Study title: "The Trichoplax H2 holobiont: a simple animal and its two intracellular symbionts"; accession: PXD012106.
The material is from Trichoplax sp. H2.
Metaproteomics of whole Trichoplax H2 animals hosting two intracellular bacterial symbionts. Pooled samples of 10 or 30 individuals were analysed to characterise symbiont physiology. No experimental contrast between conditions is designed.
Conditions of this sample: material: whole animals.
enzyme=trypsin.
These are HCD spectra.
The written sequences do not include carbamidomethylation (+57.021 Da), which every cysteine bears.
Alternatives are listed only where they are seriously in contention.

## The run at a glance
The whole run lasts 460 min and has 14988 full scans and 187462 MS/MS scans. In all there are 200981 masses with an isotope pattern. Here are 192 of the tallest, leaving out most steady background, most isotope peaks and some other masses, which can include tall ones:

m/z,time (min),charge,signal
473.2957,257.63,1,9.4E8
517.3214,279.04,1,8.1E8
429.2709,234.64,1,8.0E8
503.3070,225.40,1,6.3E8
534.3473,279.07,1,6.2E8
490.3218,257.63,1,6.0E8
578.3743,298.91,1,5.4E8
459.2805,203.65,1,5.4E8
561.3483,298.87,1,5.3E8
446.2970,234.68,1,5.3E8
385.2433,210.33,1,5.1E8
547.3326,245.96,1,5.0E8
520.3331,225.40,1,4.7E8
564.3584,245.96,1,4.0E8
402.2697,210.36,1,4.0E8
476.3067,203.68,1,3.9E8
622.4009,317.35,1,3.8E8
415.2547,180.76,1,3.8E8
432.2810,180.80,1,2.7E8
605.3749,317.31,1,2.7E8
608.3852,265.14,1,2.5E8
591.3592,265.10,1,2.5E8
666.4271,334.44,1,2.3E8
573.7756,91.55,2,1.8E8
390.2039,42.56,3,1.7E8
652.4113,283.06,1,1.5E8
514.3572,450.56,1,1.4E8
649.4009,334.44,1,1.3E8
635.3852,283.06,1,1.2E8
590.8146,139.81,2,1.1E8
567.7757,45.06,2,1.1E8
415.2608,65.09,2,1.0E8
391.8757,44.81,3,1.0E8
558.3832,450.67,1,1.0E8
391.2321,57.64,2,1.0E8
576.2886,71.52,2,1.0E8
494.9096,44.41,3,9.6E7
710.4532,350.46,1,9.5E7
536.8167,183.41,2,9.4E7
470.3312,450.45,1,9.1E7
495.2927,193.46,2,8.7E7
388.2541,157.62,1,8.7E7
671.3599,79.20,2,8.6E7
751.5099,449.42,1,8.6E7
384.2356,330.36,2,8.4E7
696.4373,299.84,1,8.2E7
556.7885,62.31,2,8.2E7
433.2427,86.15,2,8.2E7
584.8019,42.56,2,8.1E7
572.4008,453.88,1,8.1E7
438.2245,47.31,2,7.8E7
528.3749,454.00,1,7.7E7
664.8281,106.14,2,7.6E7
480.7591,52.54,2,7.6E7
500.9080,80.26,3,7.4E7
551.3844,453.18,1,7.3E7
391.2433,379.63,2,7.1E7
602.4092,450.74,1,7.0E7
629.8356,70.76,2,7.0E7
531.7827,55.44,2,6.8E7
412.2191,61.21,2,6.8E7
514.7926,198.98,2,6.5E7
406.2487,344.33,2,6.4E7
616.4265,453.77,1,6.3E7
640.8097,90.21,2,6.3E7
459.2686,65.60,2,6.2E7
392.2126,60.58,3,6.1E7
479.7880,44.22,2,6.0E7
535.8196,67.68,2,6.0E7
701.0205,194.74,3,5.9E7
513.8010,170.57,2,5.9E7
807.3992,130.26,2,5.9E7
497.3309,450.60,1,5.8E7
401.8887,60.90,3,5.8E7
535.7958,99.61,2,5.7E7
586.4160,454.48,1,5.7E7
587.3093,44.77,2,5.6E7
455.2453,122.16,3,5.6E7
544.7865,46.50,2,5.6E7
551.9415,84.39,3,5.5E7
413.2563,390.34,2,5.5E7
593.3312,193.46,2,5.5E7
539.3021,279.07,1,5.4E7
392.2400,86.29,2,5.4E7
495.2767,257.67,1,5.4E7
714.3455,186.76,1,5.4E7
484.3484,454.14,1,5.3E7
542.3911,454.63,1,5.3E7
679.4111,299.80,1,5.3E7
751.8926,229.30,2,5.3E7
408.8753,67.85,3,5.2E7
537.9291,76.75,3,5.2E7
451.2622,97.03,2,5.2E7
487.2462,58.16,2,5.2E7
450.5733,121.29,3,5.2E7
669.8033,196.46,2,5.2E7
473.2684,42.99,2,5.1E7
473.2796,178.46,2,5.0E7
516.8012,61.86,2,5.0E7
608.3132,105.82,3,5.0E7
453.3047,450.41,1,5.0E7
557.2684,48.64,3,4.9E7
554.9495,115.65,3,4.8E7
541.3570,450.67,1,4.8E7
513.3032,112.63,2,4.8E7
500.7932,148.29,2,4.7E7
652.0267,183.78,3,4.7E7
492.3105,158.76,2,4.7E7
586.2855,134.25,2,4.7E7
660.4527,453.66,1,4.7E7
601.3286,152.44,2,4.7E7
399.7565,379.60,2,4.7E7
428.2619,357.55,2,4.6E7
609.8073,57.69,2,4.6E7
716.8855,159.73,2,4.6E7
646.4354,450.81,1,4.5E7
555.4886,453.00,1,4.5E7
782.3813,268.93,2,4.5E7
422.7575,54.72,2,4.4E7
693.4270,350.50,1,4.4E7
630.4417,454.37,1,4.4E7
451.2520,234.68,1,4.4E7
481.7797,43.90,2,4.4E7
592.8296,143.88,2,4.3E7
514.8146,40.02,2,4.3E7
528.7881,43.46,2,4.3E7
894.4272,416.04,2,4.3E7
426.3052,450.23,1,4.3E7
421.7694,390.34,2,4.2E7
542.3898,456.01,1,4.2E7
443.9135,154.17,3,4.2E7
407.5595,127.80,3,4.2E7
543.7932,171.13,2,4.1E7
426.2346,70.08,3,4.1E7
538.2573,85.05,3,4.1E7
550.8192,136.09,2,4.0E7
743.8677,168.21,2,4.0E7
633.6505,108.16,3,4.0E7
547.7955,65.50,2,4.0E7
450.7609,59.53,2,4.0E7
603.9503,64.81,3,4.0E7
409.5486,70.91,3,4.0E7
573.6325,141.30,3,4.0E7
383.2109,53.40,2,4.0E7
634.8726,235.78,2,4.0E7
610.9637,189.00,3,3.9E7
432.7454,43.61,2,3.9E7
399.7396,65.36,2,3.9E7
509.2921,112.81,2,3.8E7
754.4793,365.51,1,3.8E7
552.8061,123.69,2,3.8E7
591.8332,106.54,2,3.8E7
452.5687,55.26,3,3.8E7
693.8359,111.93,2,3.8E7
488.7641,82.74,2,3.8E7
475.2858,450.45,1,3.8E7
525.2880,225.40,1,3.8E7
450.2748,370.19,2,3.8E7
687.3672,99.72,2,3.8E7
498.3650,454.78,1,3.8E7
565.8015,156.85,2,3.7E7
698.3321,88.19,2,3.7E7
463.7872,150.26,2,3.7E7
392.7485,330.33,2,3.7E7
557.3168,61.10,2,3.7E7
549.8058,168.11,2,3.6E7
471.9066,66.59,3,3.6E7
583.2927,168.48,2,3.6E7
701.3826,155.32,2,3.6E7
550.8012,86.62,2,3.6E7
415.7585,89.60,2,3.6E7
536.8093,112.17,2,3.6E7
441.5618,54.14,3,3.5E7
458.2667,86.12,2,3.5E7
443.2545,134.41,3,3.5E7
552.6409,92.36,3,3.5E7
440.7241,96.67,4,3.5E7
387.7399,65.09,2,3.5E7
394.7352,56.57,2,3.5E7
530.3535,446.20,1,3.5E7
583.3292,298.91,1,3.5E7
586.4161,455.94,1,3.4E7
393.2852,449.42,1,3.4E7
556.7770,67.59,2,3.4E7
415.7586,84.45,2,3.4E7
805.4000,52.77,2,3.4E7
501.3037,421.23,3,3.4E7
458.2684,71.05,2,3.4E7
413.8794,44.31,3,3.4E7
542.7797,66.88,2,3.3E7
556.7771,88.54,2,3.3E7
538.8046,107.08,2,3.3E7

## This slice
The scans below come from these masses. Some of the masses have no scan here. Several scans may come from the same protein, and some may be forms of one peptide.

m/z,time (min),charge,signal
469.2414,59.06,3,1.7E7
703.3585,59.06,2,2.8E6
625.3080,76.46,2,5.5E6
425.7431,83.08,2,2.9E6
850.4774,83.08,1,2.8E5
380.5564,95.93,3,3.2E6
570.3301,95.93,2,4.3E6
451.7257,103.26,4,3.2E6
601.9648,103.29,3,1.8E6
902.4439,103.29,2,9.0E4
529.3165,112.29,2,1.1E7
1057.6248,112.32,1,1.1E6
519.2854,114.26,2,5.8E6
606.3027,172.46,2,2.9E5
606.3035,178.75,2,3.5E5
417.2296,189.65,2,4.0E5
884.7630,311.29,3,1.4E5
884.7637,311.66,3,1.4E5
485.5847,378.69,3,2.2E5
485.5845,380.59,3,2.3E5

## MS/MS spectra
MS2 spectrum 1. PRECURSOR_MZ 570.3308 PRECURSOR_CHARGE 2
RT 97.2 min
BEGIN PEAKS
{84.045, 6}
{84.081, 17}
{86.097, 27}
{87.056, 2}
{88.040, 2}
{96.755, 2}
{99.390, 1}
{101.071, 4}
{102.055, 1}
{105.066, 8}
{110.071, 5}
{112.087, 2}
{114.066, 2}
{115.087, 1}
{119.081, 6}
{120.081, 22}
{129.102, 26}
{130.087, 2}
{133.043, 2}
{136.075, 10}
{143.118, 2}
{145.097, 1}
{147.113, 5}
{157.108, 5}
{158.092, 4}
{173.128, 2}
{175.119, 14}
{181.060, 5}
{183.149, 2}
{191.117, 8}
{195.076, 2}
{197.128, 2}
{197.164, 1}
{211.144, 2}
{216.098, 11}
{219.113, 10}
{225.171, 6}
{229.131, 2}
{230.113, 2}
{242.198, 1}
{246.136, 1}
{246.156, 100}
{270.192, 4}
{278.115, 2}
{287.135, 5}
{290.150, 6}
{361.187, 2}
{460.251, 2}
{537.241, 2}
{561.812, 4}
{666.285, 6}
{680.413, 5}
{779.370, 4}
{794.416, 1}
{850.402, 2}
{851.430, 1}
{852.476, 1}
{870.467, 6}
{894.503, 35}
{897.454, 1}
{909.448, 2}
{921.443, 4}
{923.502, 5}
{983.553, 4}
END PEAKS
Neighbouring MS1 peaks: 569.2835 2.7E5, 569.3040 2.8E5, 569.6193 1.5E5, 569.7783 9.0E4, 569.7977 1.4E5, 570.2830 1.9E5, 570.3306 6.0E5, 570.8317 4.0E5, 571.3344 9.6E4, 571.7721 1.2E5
Sequences that fit:
* RIPLAEVDAR (near certain)
From: Mitochondrial-processing peptidase subunit beta (TRIADDRAFT_63547, B3RIC4, Trichoplax adhaerens)
Matched peaks: 175.119 (y1+) | 246.156 (y2+) | 361.187 (y3+) | 460.251 (y4+) | 870.467 (y8+) | 983.553 (y9+) | 270.192 (b2+) | 680.413 (b6+) | 894.503 (b8+) | 157.108 (y1-H2O+) | 158.092 (y1-NH3+) | 229.131 (y2-NH3+) | 242.198 (a2+) | 561.812 (p-NH3++) | 183.149 (int IP-CO) | 211.144 (int IP) | 84.045 (Imm-E-H2O) | 86.097 (Imm-L/I) | 88.040 (Imm-D) | 102.055 (Imm-E) | 112.087 (Imm-R-NH3)

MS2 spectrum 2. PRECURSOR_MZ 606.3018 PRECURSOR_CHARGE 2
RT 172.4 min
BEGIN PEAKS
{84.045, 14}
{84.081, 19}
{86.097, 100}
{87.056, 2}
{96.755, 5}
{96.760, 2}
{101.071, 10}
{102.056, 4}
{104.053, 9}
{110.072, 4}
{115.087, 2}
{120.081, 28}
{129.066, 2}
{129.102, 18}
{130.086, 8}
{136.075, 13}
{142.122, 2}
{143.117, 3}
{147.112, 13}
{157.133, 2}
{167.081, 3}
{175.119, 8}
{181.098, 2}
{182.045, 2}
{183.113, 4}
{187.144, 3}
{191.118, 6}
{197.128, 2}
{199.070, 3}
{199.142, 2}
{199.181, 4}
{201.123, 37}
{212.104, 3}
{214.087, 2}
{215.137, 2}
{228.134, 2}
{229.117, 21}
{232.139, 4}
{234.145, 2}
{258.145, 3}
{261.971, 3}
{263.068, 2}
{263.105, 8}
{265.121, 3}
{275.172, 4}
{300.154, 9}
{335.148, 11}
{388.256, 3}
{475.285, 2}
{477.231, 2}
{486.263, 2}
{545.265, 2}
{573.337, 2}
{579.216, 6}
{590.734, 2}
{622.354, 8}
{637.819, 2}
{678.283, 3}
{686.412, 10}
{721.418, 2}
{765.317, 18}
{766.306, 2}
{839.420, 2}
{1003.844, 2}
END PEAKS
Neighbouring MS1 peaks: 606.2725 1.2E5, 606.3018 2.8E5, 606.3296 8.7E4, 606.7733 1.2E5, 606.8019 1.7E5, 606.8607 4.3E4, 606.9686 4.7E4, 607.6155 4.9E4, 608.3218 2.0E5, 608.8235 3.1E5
Sequences that fit:
* IDDM[Oxidation]VFSLQK (near certain)
From: Mitochondrial-processing peptidase subunit beta (TRIADDRAFT_63547, B3RIC4, Trichoplax adhaerens)
Matched peaks: 147.112 (y1+) | 275.172 (y2+) | 388.256 (y3+) | 475.285 (y4+) | 622.354 (y5+) | 721.418 (y6+) | 229.117 (b2+) | 129.102 (y1-H2O+) | 130.086 (y1-NH3+) | 258.145 (y2-NH3+) | 201.123 (a2+) | 263.068 (int DM[Oxidation]) | 84.045 (Imm-Q-NH3) | 84.081 (Imm-K-NH3) | 86.097 (Imm-L/I) | 101.071 (Imm-Q) | 104.053 (Imm-M) | 120.081 (Imm-F)
Probable co-eluting peptide: DIAFSVEDCR (2+, m/z 606.27): 175.119 (y1+) | 300.154 (b3+) | 335.148 (y2+) | 579.216 (y4+) | 678.283 (y5+) | 765.317 (y6+)

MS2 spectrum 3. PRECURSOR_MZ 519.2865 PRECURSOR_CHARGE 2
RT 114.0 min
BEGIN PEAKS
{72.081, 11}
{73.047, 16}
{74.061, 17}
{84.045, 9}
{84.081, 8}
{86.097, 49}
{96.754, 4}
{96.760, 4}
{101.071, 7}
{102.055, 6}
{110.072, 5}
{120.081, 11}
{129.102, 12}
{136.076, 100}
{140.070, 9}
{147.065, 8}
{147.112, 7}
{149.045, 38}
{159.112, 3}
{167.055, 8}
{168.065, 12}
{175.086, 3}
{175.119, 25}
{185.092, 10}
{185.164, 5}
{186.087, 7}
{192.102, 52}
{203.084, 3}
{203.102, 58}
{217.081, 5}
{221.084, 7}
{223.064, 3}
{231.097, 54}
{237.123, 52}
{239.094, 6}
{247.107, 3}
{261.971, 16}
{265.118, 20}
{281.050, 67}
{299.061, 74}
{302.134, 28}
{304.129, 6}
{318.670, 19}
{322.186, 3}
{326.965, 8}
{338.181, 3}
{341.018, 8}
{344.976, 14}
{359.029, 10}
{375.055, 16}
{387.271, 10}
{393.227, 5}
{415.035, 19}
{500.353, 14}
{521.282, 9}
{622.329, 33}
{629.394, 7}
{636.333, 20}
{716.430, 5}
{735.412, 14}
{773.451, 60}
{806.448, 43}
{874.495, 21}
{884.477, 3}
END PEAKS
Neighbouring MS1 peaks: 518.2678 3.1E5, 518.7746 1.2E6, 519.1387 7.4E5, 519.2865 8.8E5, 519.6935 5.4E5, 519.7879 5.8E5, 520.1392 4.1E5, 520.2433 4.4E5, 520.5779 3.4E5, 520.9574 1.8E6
Sequences that fit:
* YTGSEILVR (near certain)
From: Mitochondrial-processing peptidase subunit beta (TRIADDRAFT_63547, B3RIC4, Trichoplax adhaerens)
Matched peaks: 175.119 (y1+) | 387.271 (y3+) | 500.353 (y4+) | 629.394 (y5+) | 716.430 (y6+) | 773.451 (y7+) | 874.495 (y8+) | 265.118 (b2+) | 247.107 (b2-H2O+) | 304.129 (b3-H2O+) | 237.123 (a2+) | 72.081 (Imm-V) | 74.061 (Imm-T) | 84.045 (Imm-E-H2O) | 86.097 (Imm-L/I) | 102.055 (Imm-E) | 136.076 (Imm-Y)
Probable co-eluting peptide: TEALTQAFR (2+, m/z 518.77): 231.097 (b2+) | 302.134 (b3+) | 322.186 (y2+) | 521.282 (y4+) | 622.329 (y5+) | 735.412 (y6+) | 806.448 (y7+)

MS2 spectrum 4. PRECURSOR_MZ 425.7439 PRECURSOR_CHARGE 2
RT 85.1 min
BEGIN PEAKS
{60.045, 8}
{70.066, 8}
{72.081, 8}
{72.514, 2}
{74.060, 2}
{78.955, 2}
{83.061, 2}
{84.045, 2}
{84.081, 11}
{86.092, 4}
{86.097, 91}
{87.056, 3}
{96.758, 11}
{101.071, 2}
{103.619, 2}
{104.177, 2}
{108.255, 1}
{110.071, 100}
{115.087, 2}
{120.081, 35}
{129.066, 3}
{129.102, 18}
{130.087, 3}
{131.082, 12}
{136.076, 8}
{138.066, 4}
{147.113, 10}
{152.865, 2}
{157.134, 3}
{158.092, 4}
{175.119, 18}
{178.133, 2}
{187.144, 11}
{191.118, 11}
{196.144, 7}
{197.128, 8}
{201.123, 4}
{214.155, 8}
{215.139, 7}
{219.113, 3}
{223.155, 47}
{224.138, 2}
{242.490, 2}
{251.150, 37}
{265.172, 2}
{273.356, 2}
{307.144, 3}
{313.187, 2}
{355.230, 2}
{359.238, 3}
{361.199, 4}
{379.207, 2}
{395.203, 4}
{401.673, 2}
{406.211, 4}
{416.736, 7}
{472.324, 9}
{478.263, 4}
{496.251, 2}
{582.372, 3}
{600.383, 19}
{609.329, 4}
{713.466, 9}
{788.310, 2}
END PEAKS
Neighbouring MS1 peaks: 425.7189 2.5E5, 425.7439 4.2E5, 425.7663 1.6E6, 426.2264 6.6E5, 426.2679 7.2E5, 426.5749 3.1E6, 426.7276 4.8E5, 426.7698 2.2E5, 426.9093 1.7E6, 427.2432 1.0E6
Sequences that fit:
* QILTYGR (very likely)
From: Mitochondrial-processing peptidase subunit beta (TRIADDRAFT_63547, B3RIC4, Trichoplax adhaerens)
Matched peaks: 175.119 (y1+) | 395.203 (y3+) | 496.251 (y4+) | 609.329 (y5+) | 355.230 (b3+) | 158.092 (y1-NH3+) | 224.138 (b2-H2O+) | 101.071 (a1+) | 214.155 (a2+) | 416.736 (p-H2O++) | 74.060 (Imm-T) | 84.045 (Imm-Q-NH3) | 86.097 (Imm-L/I) | 136.076 (Imm-Y)

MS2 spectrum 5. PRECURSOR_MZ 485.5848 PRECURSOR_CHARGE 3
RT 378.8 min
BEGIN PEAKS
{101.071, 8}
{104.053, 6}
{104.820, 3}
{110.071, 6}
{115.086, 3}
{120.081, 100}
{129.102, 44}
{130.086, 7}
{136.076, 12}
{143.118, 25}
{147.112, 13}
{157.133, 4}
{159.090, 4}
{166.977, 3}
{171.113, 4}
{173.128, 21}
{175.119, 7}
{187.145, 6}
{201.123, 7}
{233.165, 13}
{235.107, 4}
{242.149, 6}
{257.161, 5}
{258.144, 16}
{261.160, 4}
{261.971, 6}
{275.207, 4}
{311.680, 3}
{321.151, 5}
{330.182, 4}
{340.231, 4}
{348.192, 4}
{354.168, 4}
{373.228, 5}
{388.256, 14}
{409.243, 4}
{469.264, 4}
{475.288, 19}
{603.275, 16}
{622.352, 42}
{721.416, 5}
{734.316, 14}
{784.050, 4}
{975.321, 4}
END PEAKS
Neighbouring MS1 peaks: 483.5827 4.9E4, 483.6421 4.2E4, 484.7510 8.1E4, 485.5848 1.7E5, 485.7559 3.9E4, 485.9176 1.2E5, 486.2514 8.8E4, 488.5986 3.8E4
Relative to scan 2, this peptide measures about 243.14 Da heavier. Shared peaks include that scan's y1+, y3+, y4+, y5+ and y6+.
Sequences that fit:
* MKIDDMVFSLQK (near certain)
From: Mitochondrial-processing peptidase subunit beta (TRIADDRAFT_63547, B3RIC4, Trichoplax adhaerens)
Matched peaks: 147.112 (y1+) | 388.256 (y3+) | 475.288 (y4+) | 622.352 (y5+) | 311.680 (y5++) | 721.416 (y6+) | 373.228 (b3+) | 603.275 (b5+) | 734.316 (b6+) | 129.102 (y1-H2O+) | 130.086 (y1-NH3+) | 257.161 (y2-H2O+) | 258.144 (y2-NH3+) | 173.128 (int SL-CO) | 201.123 (int SL) | 235.107 (int FS) | 242.149 (int LQ) | 330.182 (int FSL-H2O) | 348.192 (int FSL) | 101.071 (Imm-Q) | 104.053 (Imm-M) | 120.081 (Imm-F)

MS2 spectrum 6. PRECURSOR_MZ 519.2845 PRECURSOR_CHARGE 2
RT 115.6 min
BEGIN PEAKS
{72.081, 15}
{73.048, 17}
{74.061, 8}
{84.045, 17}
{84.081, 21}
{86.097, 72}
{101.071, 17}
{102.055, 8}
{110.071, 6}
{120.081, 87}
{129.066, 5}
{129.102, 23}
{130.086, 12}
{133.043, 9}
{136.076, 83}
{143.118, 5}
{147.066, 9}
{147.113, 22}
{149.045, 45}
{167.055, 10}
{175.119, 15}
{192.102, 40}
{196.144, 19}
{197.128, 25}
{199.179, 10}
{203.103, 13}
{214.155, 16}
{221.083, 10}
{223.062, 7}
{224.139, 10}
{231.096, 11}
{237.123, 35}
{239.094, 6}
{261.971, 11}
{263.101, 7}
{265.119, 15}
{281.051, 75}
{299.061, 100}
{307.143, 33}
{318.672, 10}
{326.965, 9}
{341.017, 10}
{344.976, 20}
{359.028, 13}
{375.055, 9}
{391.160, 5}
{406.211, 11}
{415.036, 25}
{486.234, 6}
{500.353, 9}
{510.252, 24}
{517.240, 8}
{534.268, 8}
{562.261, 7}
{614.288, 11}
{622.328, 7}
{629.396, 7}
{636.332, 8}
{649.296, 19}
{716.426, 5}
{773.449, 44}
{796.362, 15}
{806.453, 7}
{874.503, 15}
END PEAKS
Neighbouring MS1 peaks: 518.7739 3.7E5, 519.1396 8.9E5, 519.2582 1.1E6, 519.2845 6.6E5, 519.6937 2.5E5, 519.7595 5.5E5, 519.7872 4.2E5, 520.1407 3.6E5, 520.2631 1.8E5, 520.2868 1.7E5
Same precursor as scan 3, but 2 min later. Shared peaks include that scan's b2+, y1+, y4+, y5+, y6+, y7+ and y8+.
Sequences that fit:
* YTGSEILVR (near certain)
From: Mitochondrial-processing peptidase subunit beta (TRIADDRAFT_63547, B3RIC4, Trichoplax adhaerens)
Matched peaks: 175.119 (y1+) | 500.353 (y4+) | 629.396 (y5+) | 716.426 (y6+) | 773.449 (y7+) | 874.503 (y8+) | 265.119 (b2+) | 391.160 (b4-H2O+) | 237.123 (a2+) | 72.081 (Imm-V) | 74.061 (Imm-T) | 84.045 (Imm-E-H2O) | 86.097 (Imm-L/I) | 102.055 (Imm-E) | 136.076 (Imm-Y)
Probable co-eluting peptide: QLFDQVCK (2+, m/z 519.26): 147.113 (y1+) | 307.143 (y2+) | 406.211 (y3+) | 534.268 (y4+) | 649.296 (y5+) | 796.362 (y6+)

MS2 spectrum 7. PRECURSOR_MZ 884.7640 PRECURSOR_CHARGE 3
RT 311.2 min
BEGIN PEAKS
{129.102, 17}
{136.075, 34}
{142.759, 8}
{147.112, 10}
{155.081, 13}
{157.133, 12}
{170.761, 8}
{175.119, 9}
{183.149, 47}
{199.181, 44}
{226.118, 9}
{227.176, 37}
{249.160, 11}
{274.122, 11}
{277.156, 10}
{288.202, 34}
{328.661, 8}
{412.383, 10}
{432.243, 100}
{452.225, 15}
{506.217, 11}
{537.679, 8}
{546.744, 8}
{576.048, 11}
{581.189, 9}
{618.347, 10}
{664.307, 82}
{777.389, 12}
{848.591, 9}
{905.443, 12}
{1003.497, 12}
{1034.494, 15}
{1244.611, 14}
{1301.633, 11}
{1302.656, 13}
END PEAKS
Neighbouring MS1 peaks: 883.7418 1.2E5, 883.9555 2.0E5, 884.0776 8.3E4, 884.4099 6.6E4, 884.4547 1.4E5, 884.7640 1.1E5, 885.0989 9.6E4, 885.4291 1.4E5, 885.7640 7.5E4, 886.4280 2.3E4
Sequences that fit:
* YIYDQCPAVAAVGPIEQLPDYNR (very likely)
From: Mitochondrial-processing peptidase subunit beta (TRIADDRAFT_63547, B3RIC4, Trichoplax adhaerens)
Matched peaks: 175.119 (y1+) | 452.225 (y3+) | 664.307 (y5+) | 777.389 (y6+) | 905.443 (y7+) | 1034.494 (y8+) | 1244.611 (y10+) | 1301.633 (y11+) | 277.156 (b2+) | 249.160 (a2+) | 136.075 (Imm-Y)

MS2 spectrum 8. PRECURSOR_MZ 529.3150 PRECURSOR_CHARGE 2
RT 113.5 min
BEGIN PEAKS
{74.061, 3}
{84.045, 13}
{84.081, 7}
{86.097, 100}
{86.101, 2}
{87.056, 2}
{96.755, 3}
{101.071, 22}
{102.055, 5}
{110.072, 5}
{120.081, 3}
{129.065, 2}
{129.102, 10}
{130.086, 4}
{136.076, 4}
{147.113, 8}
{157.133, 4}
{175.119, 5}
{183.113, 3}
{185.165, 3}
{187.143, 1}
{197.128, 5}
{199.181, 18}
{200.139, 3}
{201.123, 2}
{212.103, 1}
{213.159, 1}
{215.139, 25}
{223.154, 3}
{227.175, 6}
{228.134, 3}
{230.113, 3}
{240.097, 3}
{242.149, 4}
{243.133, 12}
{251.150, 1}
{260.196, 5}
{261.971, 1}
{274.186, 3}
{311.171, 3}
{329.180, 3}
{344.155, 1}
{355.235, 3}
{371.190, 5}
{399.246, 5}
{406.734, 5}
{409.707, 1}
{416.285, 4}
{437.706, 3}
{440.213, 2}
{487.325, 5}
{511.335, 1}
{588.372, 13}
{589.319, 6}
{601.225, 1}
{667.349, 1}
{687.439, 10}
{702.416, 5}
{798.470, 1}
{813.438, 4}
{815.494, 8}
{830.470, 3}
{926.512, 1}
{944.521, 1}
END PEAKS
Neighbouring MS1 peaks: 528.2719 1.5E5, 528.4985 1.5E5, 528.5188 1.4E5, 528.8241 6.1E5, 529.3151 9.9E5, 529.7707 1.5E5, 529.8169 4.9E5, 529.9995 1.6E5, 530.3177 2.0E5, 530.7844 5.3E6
Sequences that fit:
* IEQVTAGVIK (near certain)
From: Mitochondrial-processing peptidase subunit beta (TRIADDRAFT_63547, B3RIC4, Trichoplax adhaerens)
Matched peaks: 147.113 (y1+) | 260.196 (y2+) | 416.285 (y4+) | 487.325 (y5+) | 588.372 (y6+) | 687.439 (y7+) | 815.494 (y8+) | 243.133 (b2+) | 371.190 (b3+) | 129.102 (y1-H2O+) | 130.086 (y1-NH3+) | 798.470 (y8-NH3+) | 399.246 (y8-H2O++) | 926.512 (y9-H2O+) | 215.139 (a2+) | 129.065 (int AG) | 183.113 (int VT-H2O) | 185.165 (int VI-CO) | 200.139 (int QV-CO) | 201.123 (int VT) | 212.103 (int TAG-H2O) | 213.159 (int VI) | 228.134 (int QV) | 230.113 (int TAG) | 311.171 (int QVT-H2O) | 329.180 (int QVT) | 74.061 (Imm-T) | 84.045 (Imm-E-H2O) | 84.081 (Imm-K-NH3) | 86.097 (Imm-L/I) | 101.071 (Imm-Q) | 102.055 (Imm-E)

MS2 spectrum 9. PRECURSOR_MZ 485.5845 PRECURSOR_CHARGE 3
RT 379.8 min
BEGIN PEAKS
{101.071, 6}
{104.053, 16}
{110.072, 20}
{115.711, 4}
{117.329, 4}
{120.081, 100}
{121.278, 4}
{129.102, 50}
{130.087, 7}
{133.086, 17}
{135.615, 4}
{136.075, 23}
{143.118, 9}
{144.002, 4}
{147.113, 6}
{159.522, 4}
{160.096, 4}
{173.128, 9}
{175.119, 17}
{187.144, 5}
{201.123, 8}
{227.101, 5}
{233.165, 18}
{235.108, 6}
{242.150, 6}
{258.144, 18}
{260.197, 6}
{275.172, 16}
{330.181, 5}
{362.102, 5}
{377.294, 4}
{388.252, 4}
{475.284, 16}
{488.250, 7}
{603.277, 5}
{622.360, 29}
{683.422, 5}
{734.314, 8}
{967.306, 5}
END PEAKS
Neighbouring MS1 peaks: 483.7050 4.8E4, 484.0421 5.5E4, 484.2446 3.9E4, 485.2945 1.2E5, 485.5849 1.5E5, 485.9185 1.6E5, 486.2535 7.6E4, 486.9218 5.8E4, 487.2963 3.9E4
The same precursor as scan 5. Shared peaks include that scan's b5+, b6+, y1+, y3+, y4+ and y5+.
Sequences that fit:
* MKIDDMVFSLQK (near certain)
From: Mitochondrial-processing peptidase subunit beta (TRIADDRAFT_63547, B3RIC4, Trichoplax adhaerens)
Matched peaks: 147.113 (y1+) | 275.172 (y2+) | 388.252 (y3+) | 475.284 (y4+) | 622.360 (y5+) | 488.250 (b4+) | 603.277 (b5+) | 734.314 (b6+) | 129.102 (y1-H2O+) | 130.087 (y1-NH3+) | 258.144 (y2-NH3+) | 173.128 (int SL-CO) | 201.123 (int SL) | 235.108 (int FS) | 242.150 (int LQ) | 362.102 (int DDM) | 101.071 (Imm-Q) | 104.053 (Imm-M) | 120.081 (Imm-F)

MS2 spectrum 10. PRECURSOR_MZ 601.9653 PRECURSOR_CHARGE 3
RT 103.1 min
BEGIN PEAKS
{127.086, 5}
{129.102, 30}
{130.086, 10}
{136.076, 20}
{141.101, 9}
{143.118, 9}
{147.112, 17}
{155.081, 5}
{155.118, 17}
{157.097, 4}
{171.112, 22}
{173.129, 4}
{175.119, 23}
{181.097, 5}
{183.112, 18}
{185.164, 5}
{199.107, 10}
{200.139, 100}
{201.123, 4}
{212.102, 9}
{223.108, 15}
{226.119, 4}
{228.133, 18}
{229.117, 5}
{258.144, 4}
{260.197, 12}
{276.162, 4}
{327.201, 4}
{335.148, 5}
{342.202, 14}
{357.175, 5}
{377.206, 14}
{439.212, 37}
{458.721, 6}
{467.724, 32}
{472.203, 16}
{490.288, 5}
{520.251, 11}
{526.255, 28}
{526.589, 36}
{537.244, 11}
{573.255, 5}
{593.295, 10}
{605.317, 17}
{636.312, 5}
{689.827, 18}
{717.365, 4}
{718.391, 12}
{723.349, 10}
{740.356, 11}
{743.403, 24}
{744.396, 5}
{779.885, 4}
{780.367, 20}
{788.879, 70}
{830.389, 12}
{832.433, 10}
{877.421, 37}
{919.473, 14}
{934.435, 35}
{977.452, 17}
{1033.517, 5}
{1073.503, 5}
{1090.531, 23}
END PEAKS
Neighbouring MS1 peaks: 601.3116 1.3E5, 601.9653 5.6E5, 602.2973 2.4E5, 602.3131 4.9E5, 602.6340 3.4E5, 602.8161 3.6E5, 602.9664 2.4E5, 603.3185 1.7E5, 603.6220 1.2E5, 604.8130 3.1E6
Sequences that fit:
* NIPTASDKFSGLTHCR (near certain)
From: Mitochondrial-processing peptidase subunit beta (TRIADDRAFT_63547, B3RIC4, Trichoplax adhaerens)
Matched peaks: 175.119 (y1+) | 335.148 (y2+) | 472.203 (y3+) | 573.255 (y4+) | 830.389 (y7+) | 977.452 (y8+) | 689.827 (y12++) | 740.356 (y13++) | 788.879 (y14++) | 526.255 (y14+++) | 228.133 (b2+) | 780.367 (y14-NH3++) | 200.139 (a2+) | 258.144 (int SGL) | 357.175 (int PTAS) | 526.589 (y14+++ 13C)

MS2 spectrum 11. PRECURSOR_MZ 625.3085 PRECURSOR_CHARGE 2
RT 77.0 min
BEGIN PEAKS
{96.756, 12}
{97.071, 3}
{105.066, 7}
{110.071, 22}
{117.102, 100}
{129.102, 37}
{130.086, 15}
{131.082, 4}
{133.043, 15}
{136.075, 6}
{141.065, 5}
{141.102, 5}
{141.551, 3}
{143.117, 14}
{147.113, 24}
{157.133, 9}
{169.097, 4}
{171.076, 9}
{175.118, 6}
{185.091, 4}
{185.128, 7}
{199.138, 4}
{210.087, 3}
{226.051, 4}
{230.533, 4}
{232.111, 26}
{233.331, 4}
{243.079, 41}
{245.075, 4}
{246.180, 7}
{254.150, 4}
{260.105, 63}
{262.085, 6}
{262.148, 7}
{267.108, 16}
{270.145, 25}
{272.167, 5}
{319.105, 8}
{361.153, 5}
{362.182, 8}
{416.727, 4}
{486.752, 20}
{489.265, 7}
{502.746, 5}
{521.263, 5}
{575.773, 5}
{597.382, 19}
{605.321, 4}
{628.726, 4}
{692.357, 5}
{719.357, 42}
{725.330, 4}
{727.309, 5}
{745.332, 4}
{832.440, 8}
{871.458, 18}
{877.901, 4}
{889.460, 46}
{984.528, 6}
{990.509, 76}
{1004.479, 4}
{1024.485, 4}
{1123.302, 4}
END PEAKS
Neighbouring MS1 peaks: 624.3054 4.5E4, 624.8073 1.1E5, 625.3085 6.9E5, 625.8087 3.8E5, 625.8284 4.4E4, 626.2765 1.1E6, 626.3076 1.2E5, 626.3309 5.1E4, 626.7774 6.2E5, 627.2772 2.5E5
Sequences that fit:
* VCTGITENEVK (near certain)
From: Mitochondrial-processing peptidase subunit beta (TRIADDRAFT_63547, B3RIC4, Trichoplax adhaerens)
Matched peaks: 147.113 (y1+) | 246.180 (y2+) | 489.265 (y4+) | 719.357 (y6+) | 832.440 (y7+) | 416.727 (y7++) | 889.460 (y8+) | 990.509 (y9+) | 575.773 (y10++) | 260.105 (b2+) | 361.153 (b3+) | 129.102 (y1-H2O+) | 130.086 (y1-NH3+) | 871.458 (y8-H2O+) | 486.752 (y9-H2O++) | 232.111 (a2+) | 262.085 (int CT) | 319.105 (int CTG) | 133.043 (Imm-C(cam))

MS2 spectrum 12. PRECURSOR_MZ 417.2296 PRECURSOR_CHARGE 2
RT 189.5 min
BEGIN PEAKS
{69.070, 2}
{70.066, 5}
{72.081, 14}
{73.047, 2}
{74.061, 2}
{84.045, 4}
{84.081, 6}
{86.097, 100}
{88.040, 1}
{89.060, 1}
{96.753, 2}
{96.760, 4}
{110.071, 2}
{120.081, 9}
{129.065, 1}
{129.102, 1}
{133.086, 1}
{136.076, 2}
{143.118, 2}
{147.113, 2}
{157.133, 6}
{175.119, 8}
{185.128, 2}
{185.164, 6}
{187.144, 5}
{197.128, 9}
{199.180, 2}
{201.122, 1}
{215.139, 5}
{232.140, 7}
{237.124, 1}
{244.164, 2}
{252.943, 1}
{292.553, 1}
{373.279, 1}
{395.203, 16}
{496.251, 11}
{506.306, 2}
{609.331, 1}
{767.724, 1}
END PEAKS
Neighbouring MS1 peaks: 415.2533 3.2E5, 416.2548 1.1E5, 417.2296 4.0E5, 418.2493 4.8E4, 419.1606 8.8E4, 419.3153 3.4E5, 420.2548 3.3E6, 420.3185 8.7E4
Against scan 4, the neutral mass is about 17.03 Da lighter. The peaks in common include scan 4's y1+, y3+, y4+ and y5+.
Sequences that fit:
* [Gln->pyro-Glu]-QILTYGR (near certain)
From: Mitochondrial-processing peptidase subunit beta (TRIADDRAFT_63547, B3RIC4, Trichoplax adhaerens)
Matched peaks: 175.119 (y1+) | 232.140 (y2+) | 395.203 (y3+) | 496.251 (y4+) | 609.331 (y5+) | 84.045 (a1+) | 197.128 (a2+) | 187.144 (int LT-CO) | 215.139 (int LT) | 74.061 (Imm-T) | 86.097 (Imm-L/I) | 136.076 (Imm-Y)

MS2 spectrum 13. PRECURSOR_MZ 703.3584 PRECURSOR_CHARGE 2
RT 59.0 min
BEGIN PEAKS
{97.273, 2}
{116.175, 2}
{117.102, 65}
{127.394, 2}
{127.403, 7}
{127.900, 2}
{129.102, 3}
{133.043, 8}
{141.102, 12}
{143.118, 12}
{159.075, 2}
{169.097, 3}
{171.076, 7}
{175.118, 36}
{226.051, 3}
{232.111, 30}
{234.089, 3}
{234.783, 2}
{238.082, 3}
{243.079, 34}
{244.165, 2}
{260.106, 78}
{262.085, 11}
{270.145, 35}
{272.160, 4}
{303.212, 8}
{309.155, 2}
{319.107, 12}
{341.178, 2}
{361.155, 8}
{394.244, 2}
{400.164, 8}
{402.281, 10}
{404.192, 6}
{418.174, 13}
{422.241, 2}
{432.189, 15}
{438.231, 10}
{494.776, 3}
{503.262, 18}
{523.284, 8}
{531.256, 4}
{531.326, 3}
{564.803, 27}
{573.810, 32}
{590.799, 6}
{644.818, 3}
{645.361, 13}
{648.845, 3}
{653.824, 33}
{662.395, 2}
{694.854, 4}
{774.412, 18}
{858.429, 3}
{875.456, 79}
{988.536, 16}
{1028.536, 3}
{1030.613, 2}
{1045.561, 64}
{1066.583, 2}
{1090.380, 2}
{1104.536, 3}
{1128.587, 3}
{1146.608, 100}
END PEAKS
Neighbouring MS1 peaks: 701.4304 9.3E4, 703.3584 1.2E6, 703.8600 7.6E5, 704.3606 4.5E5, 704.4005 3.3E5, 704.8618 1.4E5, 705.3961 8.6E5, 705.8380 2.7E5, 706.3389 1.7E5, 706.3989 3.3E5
Relative to scan 11, the neutral mass is about 156.10 Da heavier. Shared peaks include scan 11's b2+ and b3+. Moved by the same mass: scan 11's y1+ to 303.212 (y2+ here), y2+ to 402.281 (y3+ here), y4+ to 645.361 (y5+ here), y6+ to 875.456 (y7+ here), y7+ to 988.536 (y8+ here).
Sequences that fit:
* VCTGITENEVKR (near certain)
From: Mitochondrial-processing peptidase subunit beta (TRIADDRAFT_63547, B3RIC4, Trichoplax adhaerens)
Matched peaks: 175.118 (y1+) | 303.212 (y2+) | 402.281 (y3+) | 531.326 (y4+) | 645.361 (y5+) | 774.412 (y6+) | 875.456 (y7+) | 438.231 (y7++) | 988.536 (y8+) | 494.776 (y8++) | 1045.561 (y9+) | 523.284 (y9++) | 1146.608 (y10+) | 573.810 (y10++) | 653.824 (y11++) | 260.106 (b2+) | 361.155 (b3+) | 418.174 (b4+) | 531.256 (b5+) | 858.429 (y7-NH3+) | 1028.536 (y9-NH3+) | 1128.587 (y10-H2O+) | 564.803 (y10-H2O++) | 644.818 (y11-H2O++) | 400.164 (b4-H2O+) | 232.111 (a2+) | 503.262 (a5+) | 159.075 (int TG) | 234.089 (int CT-CO) | 262.085 (int CT) | 272.160 (int TGI) | 319.107 (int CTG) | 432.189 (int CTGI) | 133.043 (Imm-C(cam))

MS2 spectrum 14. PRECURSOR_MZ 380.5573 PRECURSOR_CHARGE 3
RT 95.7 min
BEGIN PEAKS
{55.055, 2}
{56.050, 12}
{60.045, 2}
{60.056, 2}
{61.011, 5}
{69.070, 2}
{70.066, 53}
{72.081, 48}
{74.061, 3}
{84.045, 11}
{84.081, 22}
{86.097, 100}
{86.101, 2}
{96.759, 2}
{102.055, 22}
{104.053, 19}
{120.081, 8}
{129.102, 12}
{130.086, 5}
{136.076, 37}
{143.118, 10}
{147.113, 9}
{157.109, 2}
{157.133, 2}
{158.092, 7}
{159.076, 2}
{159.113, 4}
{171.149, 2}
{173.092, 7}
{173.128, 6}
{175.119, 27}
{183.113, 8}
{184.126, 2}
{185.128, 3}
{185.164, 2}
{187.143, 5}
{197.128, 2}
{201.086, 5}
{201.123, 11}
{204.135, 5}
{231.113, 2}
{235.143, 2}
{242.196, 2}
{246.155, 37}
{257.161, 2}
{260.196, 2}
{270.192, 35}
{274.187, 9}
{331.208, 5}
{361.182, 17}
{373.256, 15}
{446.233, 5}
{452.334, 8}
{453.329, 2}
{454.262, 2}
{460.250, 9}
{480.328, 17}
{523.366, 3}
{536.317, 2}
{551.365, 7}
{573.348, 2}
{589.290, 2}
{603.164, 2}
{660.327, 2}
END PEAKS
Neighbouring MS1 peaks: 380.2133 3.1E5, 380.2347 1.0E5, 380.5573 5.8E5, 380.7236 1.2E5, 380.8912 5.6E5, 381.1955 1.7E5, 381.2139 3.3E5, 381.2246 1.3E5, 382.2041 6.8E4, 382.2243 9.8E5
The same neutral mass as scan 1, in a different charge state. The peaks in common include scan 1's b2+, y1+, y2+, y3+ and y4+.
Sequences that fit:
* RIPLAEVDAR (near certain)
From: Mitochondrial-processing peptidase subunit beta (TRIADDRAFT_63547, B3RIC4, Trichoplax adhaerens)
Matched peaks: 175.119 (y1+) | 246.155 (y2+) | 361.182 (y3+) | 460.250 (y4+) | 589.290 (y5+) | 660.327 (y6+) | 270.192 (b2+) | 184.126 (b3++) | 480.328 (b4+) | 551.365 (b5+) | 157.109 (y1-H2O+) | 158.092 (y1-NH3+) | 242.196 (a2+) | 452.334 (a4+) | 523.366 (a5+) | 157.133 (int LA-CO) | 173.092 (int AE-CO) | 185.128 (int LA) | 201.086 (int AE) | 70.066 (Imm-P) | 72.081 (Imm-V) | 84.045 (Imm-E-H2O) | 86.097 (Imm-L/I) | 102.055 (Imm-E)

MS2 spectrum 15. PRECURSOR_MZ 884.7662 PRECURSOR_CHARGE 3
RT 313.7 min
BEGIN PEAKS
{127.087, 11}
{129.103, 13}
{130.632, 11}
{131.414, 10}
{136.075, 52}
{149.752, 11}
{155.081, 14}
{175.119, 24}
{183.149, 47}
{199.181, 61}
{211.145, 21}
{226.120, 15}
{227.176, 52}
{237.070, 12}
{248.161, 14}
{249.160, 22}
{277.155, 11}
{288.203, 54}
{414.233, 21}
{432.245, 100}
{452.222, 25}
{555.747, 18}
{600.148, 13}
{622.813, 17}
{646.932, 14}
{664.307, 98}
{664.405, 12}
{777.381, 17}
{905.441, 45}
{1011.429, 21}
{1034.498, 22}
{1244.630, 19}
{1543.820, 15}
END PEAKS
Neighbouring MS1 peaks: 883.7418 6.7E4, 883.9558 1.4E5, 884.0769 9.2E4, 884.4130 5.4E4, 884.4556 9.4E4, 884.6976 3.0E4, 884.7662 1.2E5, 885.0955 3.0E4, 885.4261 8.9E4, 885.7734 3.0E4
The same precursor as scan 7, but 3 min later. Recurring here: that scan's b2+, y1+, y3+, y5+, y6+, y7+, y8+ and y10+.
Sequences that fit:
* YIYDQCPAVAAVGPIEQLPDYNR (very likely)
From: Mitochondrial-processing peptidase subunit beta (TRIADDRAFT_63547, B3RIC4, Trichoplax adhaerens)
Matched peaks: 175.119 (y1+) | 452.222 (y3+) | 664.307 (y5+) | 777.381 (y6+) | 905.441 (y7+) | 1034.498 (y8+) | 1244.630 (y10+) | 622.813 (y10++) | 277.155 (b2+) | 1011.429 (b8+) | 249.160 (a2+) | 127.087 (int GP-CO) | 155.081 (int GP) | 183.149 (int PI-CO) | 211.145 (int PI) | 136.075 (Imm-Y)

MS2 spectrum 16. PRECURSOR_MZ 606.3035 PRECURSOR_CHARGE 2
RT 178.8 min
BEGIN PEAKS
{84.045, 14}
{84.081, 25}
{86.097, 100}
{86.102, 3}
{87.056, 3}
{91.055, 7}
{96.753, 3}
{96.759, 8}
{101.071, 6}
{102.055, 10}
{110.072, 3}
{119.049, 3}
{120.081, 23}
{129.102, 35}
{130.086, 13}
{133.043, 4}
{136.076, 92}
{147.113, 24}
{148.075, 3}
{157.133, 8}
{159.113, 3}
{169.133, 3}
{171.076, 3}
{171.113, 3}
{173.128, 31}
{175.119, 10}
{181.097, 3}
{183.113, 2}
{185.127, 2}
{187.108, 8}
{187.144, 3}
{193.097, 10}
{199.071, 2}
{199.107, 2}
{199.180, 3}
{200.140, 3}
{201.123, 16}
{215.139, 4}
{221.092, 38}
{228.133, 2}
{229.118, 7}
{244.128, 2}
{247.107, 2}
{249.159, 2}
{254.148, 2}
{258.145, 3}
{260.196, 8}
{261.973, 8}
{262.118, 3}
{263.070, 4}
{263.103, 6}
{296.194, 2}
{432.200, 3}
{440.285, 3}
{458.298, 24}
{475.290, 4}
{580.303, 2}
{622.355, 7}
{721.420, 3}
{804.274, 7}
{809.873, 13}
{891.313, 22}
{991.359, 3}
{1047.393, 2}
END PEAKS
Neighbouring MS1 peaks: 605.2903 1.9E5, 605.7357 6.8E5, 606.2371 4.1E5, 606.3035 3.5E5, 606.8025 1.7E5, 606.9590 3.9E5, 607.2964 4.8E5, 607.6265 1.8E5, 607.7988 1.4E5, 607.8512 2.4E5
The same precursor as scan 2, but 6 min later. Recurring here: scan 2's b2+, y1+, y4+, y5+ and y6+.
Sequences that fit:
* IDDM[Oxidation]VFSLQK (near certain)
From: Mitochondrial-processing peptidase subunit beta (TRIADDRAFT_63547, B3RIC4, Trichoplax adhaerens)
Matched peaks: 147.113 (y1+) | 475.290 (y4+) | 622.355 (y5+) | 721.420 (y6+) | 229.118 (b2+) | 129.102 (y1-H2O+) | 130.086 (y1-NH3+) | 258.145 (y2-NH3+) | 201.123 (a2+) | 84.045 (Imm-Q-NH3) | 84.081 (Imm-K-NH3) | 86.097 (Imm-L/I) | 101.071 (Imm-Q) | 120.081 (Imm-F)

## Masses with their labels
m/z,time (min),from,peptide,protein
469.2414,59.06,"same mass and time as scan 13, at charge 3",VCTGITENEVKR,Mitochondrial-processing peptidase subunit beta (B3RIC4)
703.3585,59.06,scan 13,VCTGITENEVKR,Mitochondrial-processing peptidase subunit beta (B3RIC4)
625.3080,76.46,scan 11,VCTGITENEVK,Mitochondrial-processing peptidase subunit beta (B3RIC4)
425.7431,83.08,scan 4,QILTYGR,Mitochondrial-processing peptidase subunit beta (B3RIC4)
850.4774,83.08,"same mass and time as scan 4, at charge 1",QILTYGR,Mitochondrial-processing peptidase subunit beta (B3RIC4)
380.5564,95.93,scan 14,RIPLAEVDAR,Mitochondrial-processing peptidase subunit beta (B3RIC4)
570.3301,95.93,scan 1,RIPLAEVDAR,Mitochondrial-processing peptidase subunit beta (B3RIC4)
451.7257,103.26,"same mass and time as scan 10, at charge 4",NIPTASDKFSGLTHCR,Mitochondrial-processing peptidase subunit beta (B3RIC4)
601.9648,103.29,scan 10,NIPTASDKFSGLTHCR,Mitochondrial-processing peptidase subunit beta (B3RIC4)
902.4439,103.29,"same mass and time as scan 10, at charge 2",NIPTASDKFSGLTHCR,Mitochondrial-processing peptidase subunit beta (B3RIC4)
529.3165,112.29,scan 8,IEQVTAGVIK,Mitochondrial-processing peptidase subunit beta (B3RIC4)
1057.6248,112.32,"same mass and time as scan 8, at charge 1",IEQVTAGVIK,Mitochondrial-processing peptidase subunit beta (B3RIC4)
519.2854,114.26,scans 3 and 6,YTGSEILVR,Mitochondrial-processing peptidase subunit beta (B3RIC4)
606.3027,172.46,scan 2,IDDM[Oxidation]VFSLQK,Mitochondrial-processing peptidase subunit beta (B3RIC4)
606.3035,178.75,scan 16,IDDM[Oxidation]VFSLQK,Mitochondrial-processing peptidase subunit beta (B3RIC4)
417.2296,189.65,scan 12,[Gln->pyro-Glu]-QILTYGR,Mitochondrial-processing peptidase subunit beta (B3RIC4)
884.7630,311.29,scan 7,YIYDQCPAVAAVGPIEQLPDYNR,Mitochondrial-processing peptidase subunit beta (B3RIC4)
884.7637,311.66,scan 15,YIYDQCPAVAAVGPIEQLPDYNR,Mitochondrial-processing peptidase subunit beta (B3RIC4)
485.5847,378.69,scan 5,MKIDDMVFSLQK,Mitochondrial-processing peptidase subunit beta (B3RIC4)
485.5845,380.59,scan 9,MKIDDMVFSLQK,Mitochondrial-processing peptidase subunit beta (B3RIC4)

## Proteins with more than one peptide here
- Scans 1, 2, 3, 4, 5, 6, 7, 8, 9, 10, 11, 12, 13, 14, 15 and 16: 10 peptides of Mitochondrial-processing peptidase subunit beta (TRIADDRAFT_63547, B3RIC4, Trichoplax adhaerens). These scans cover residues 247-271, 356-367, 372-383, 409-435 and 441-463 of its 473 residues.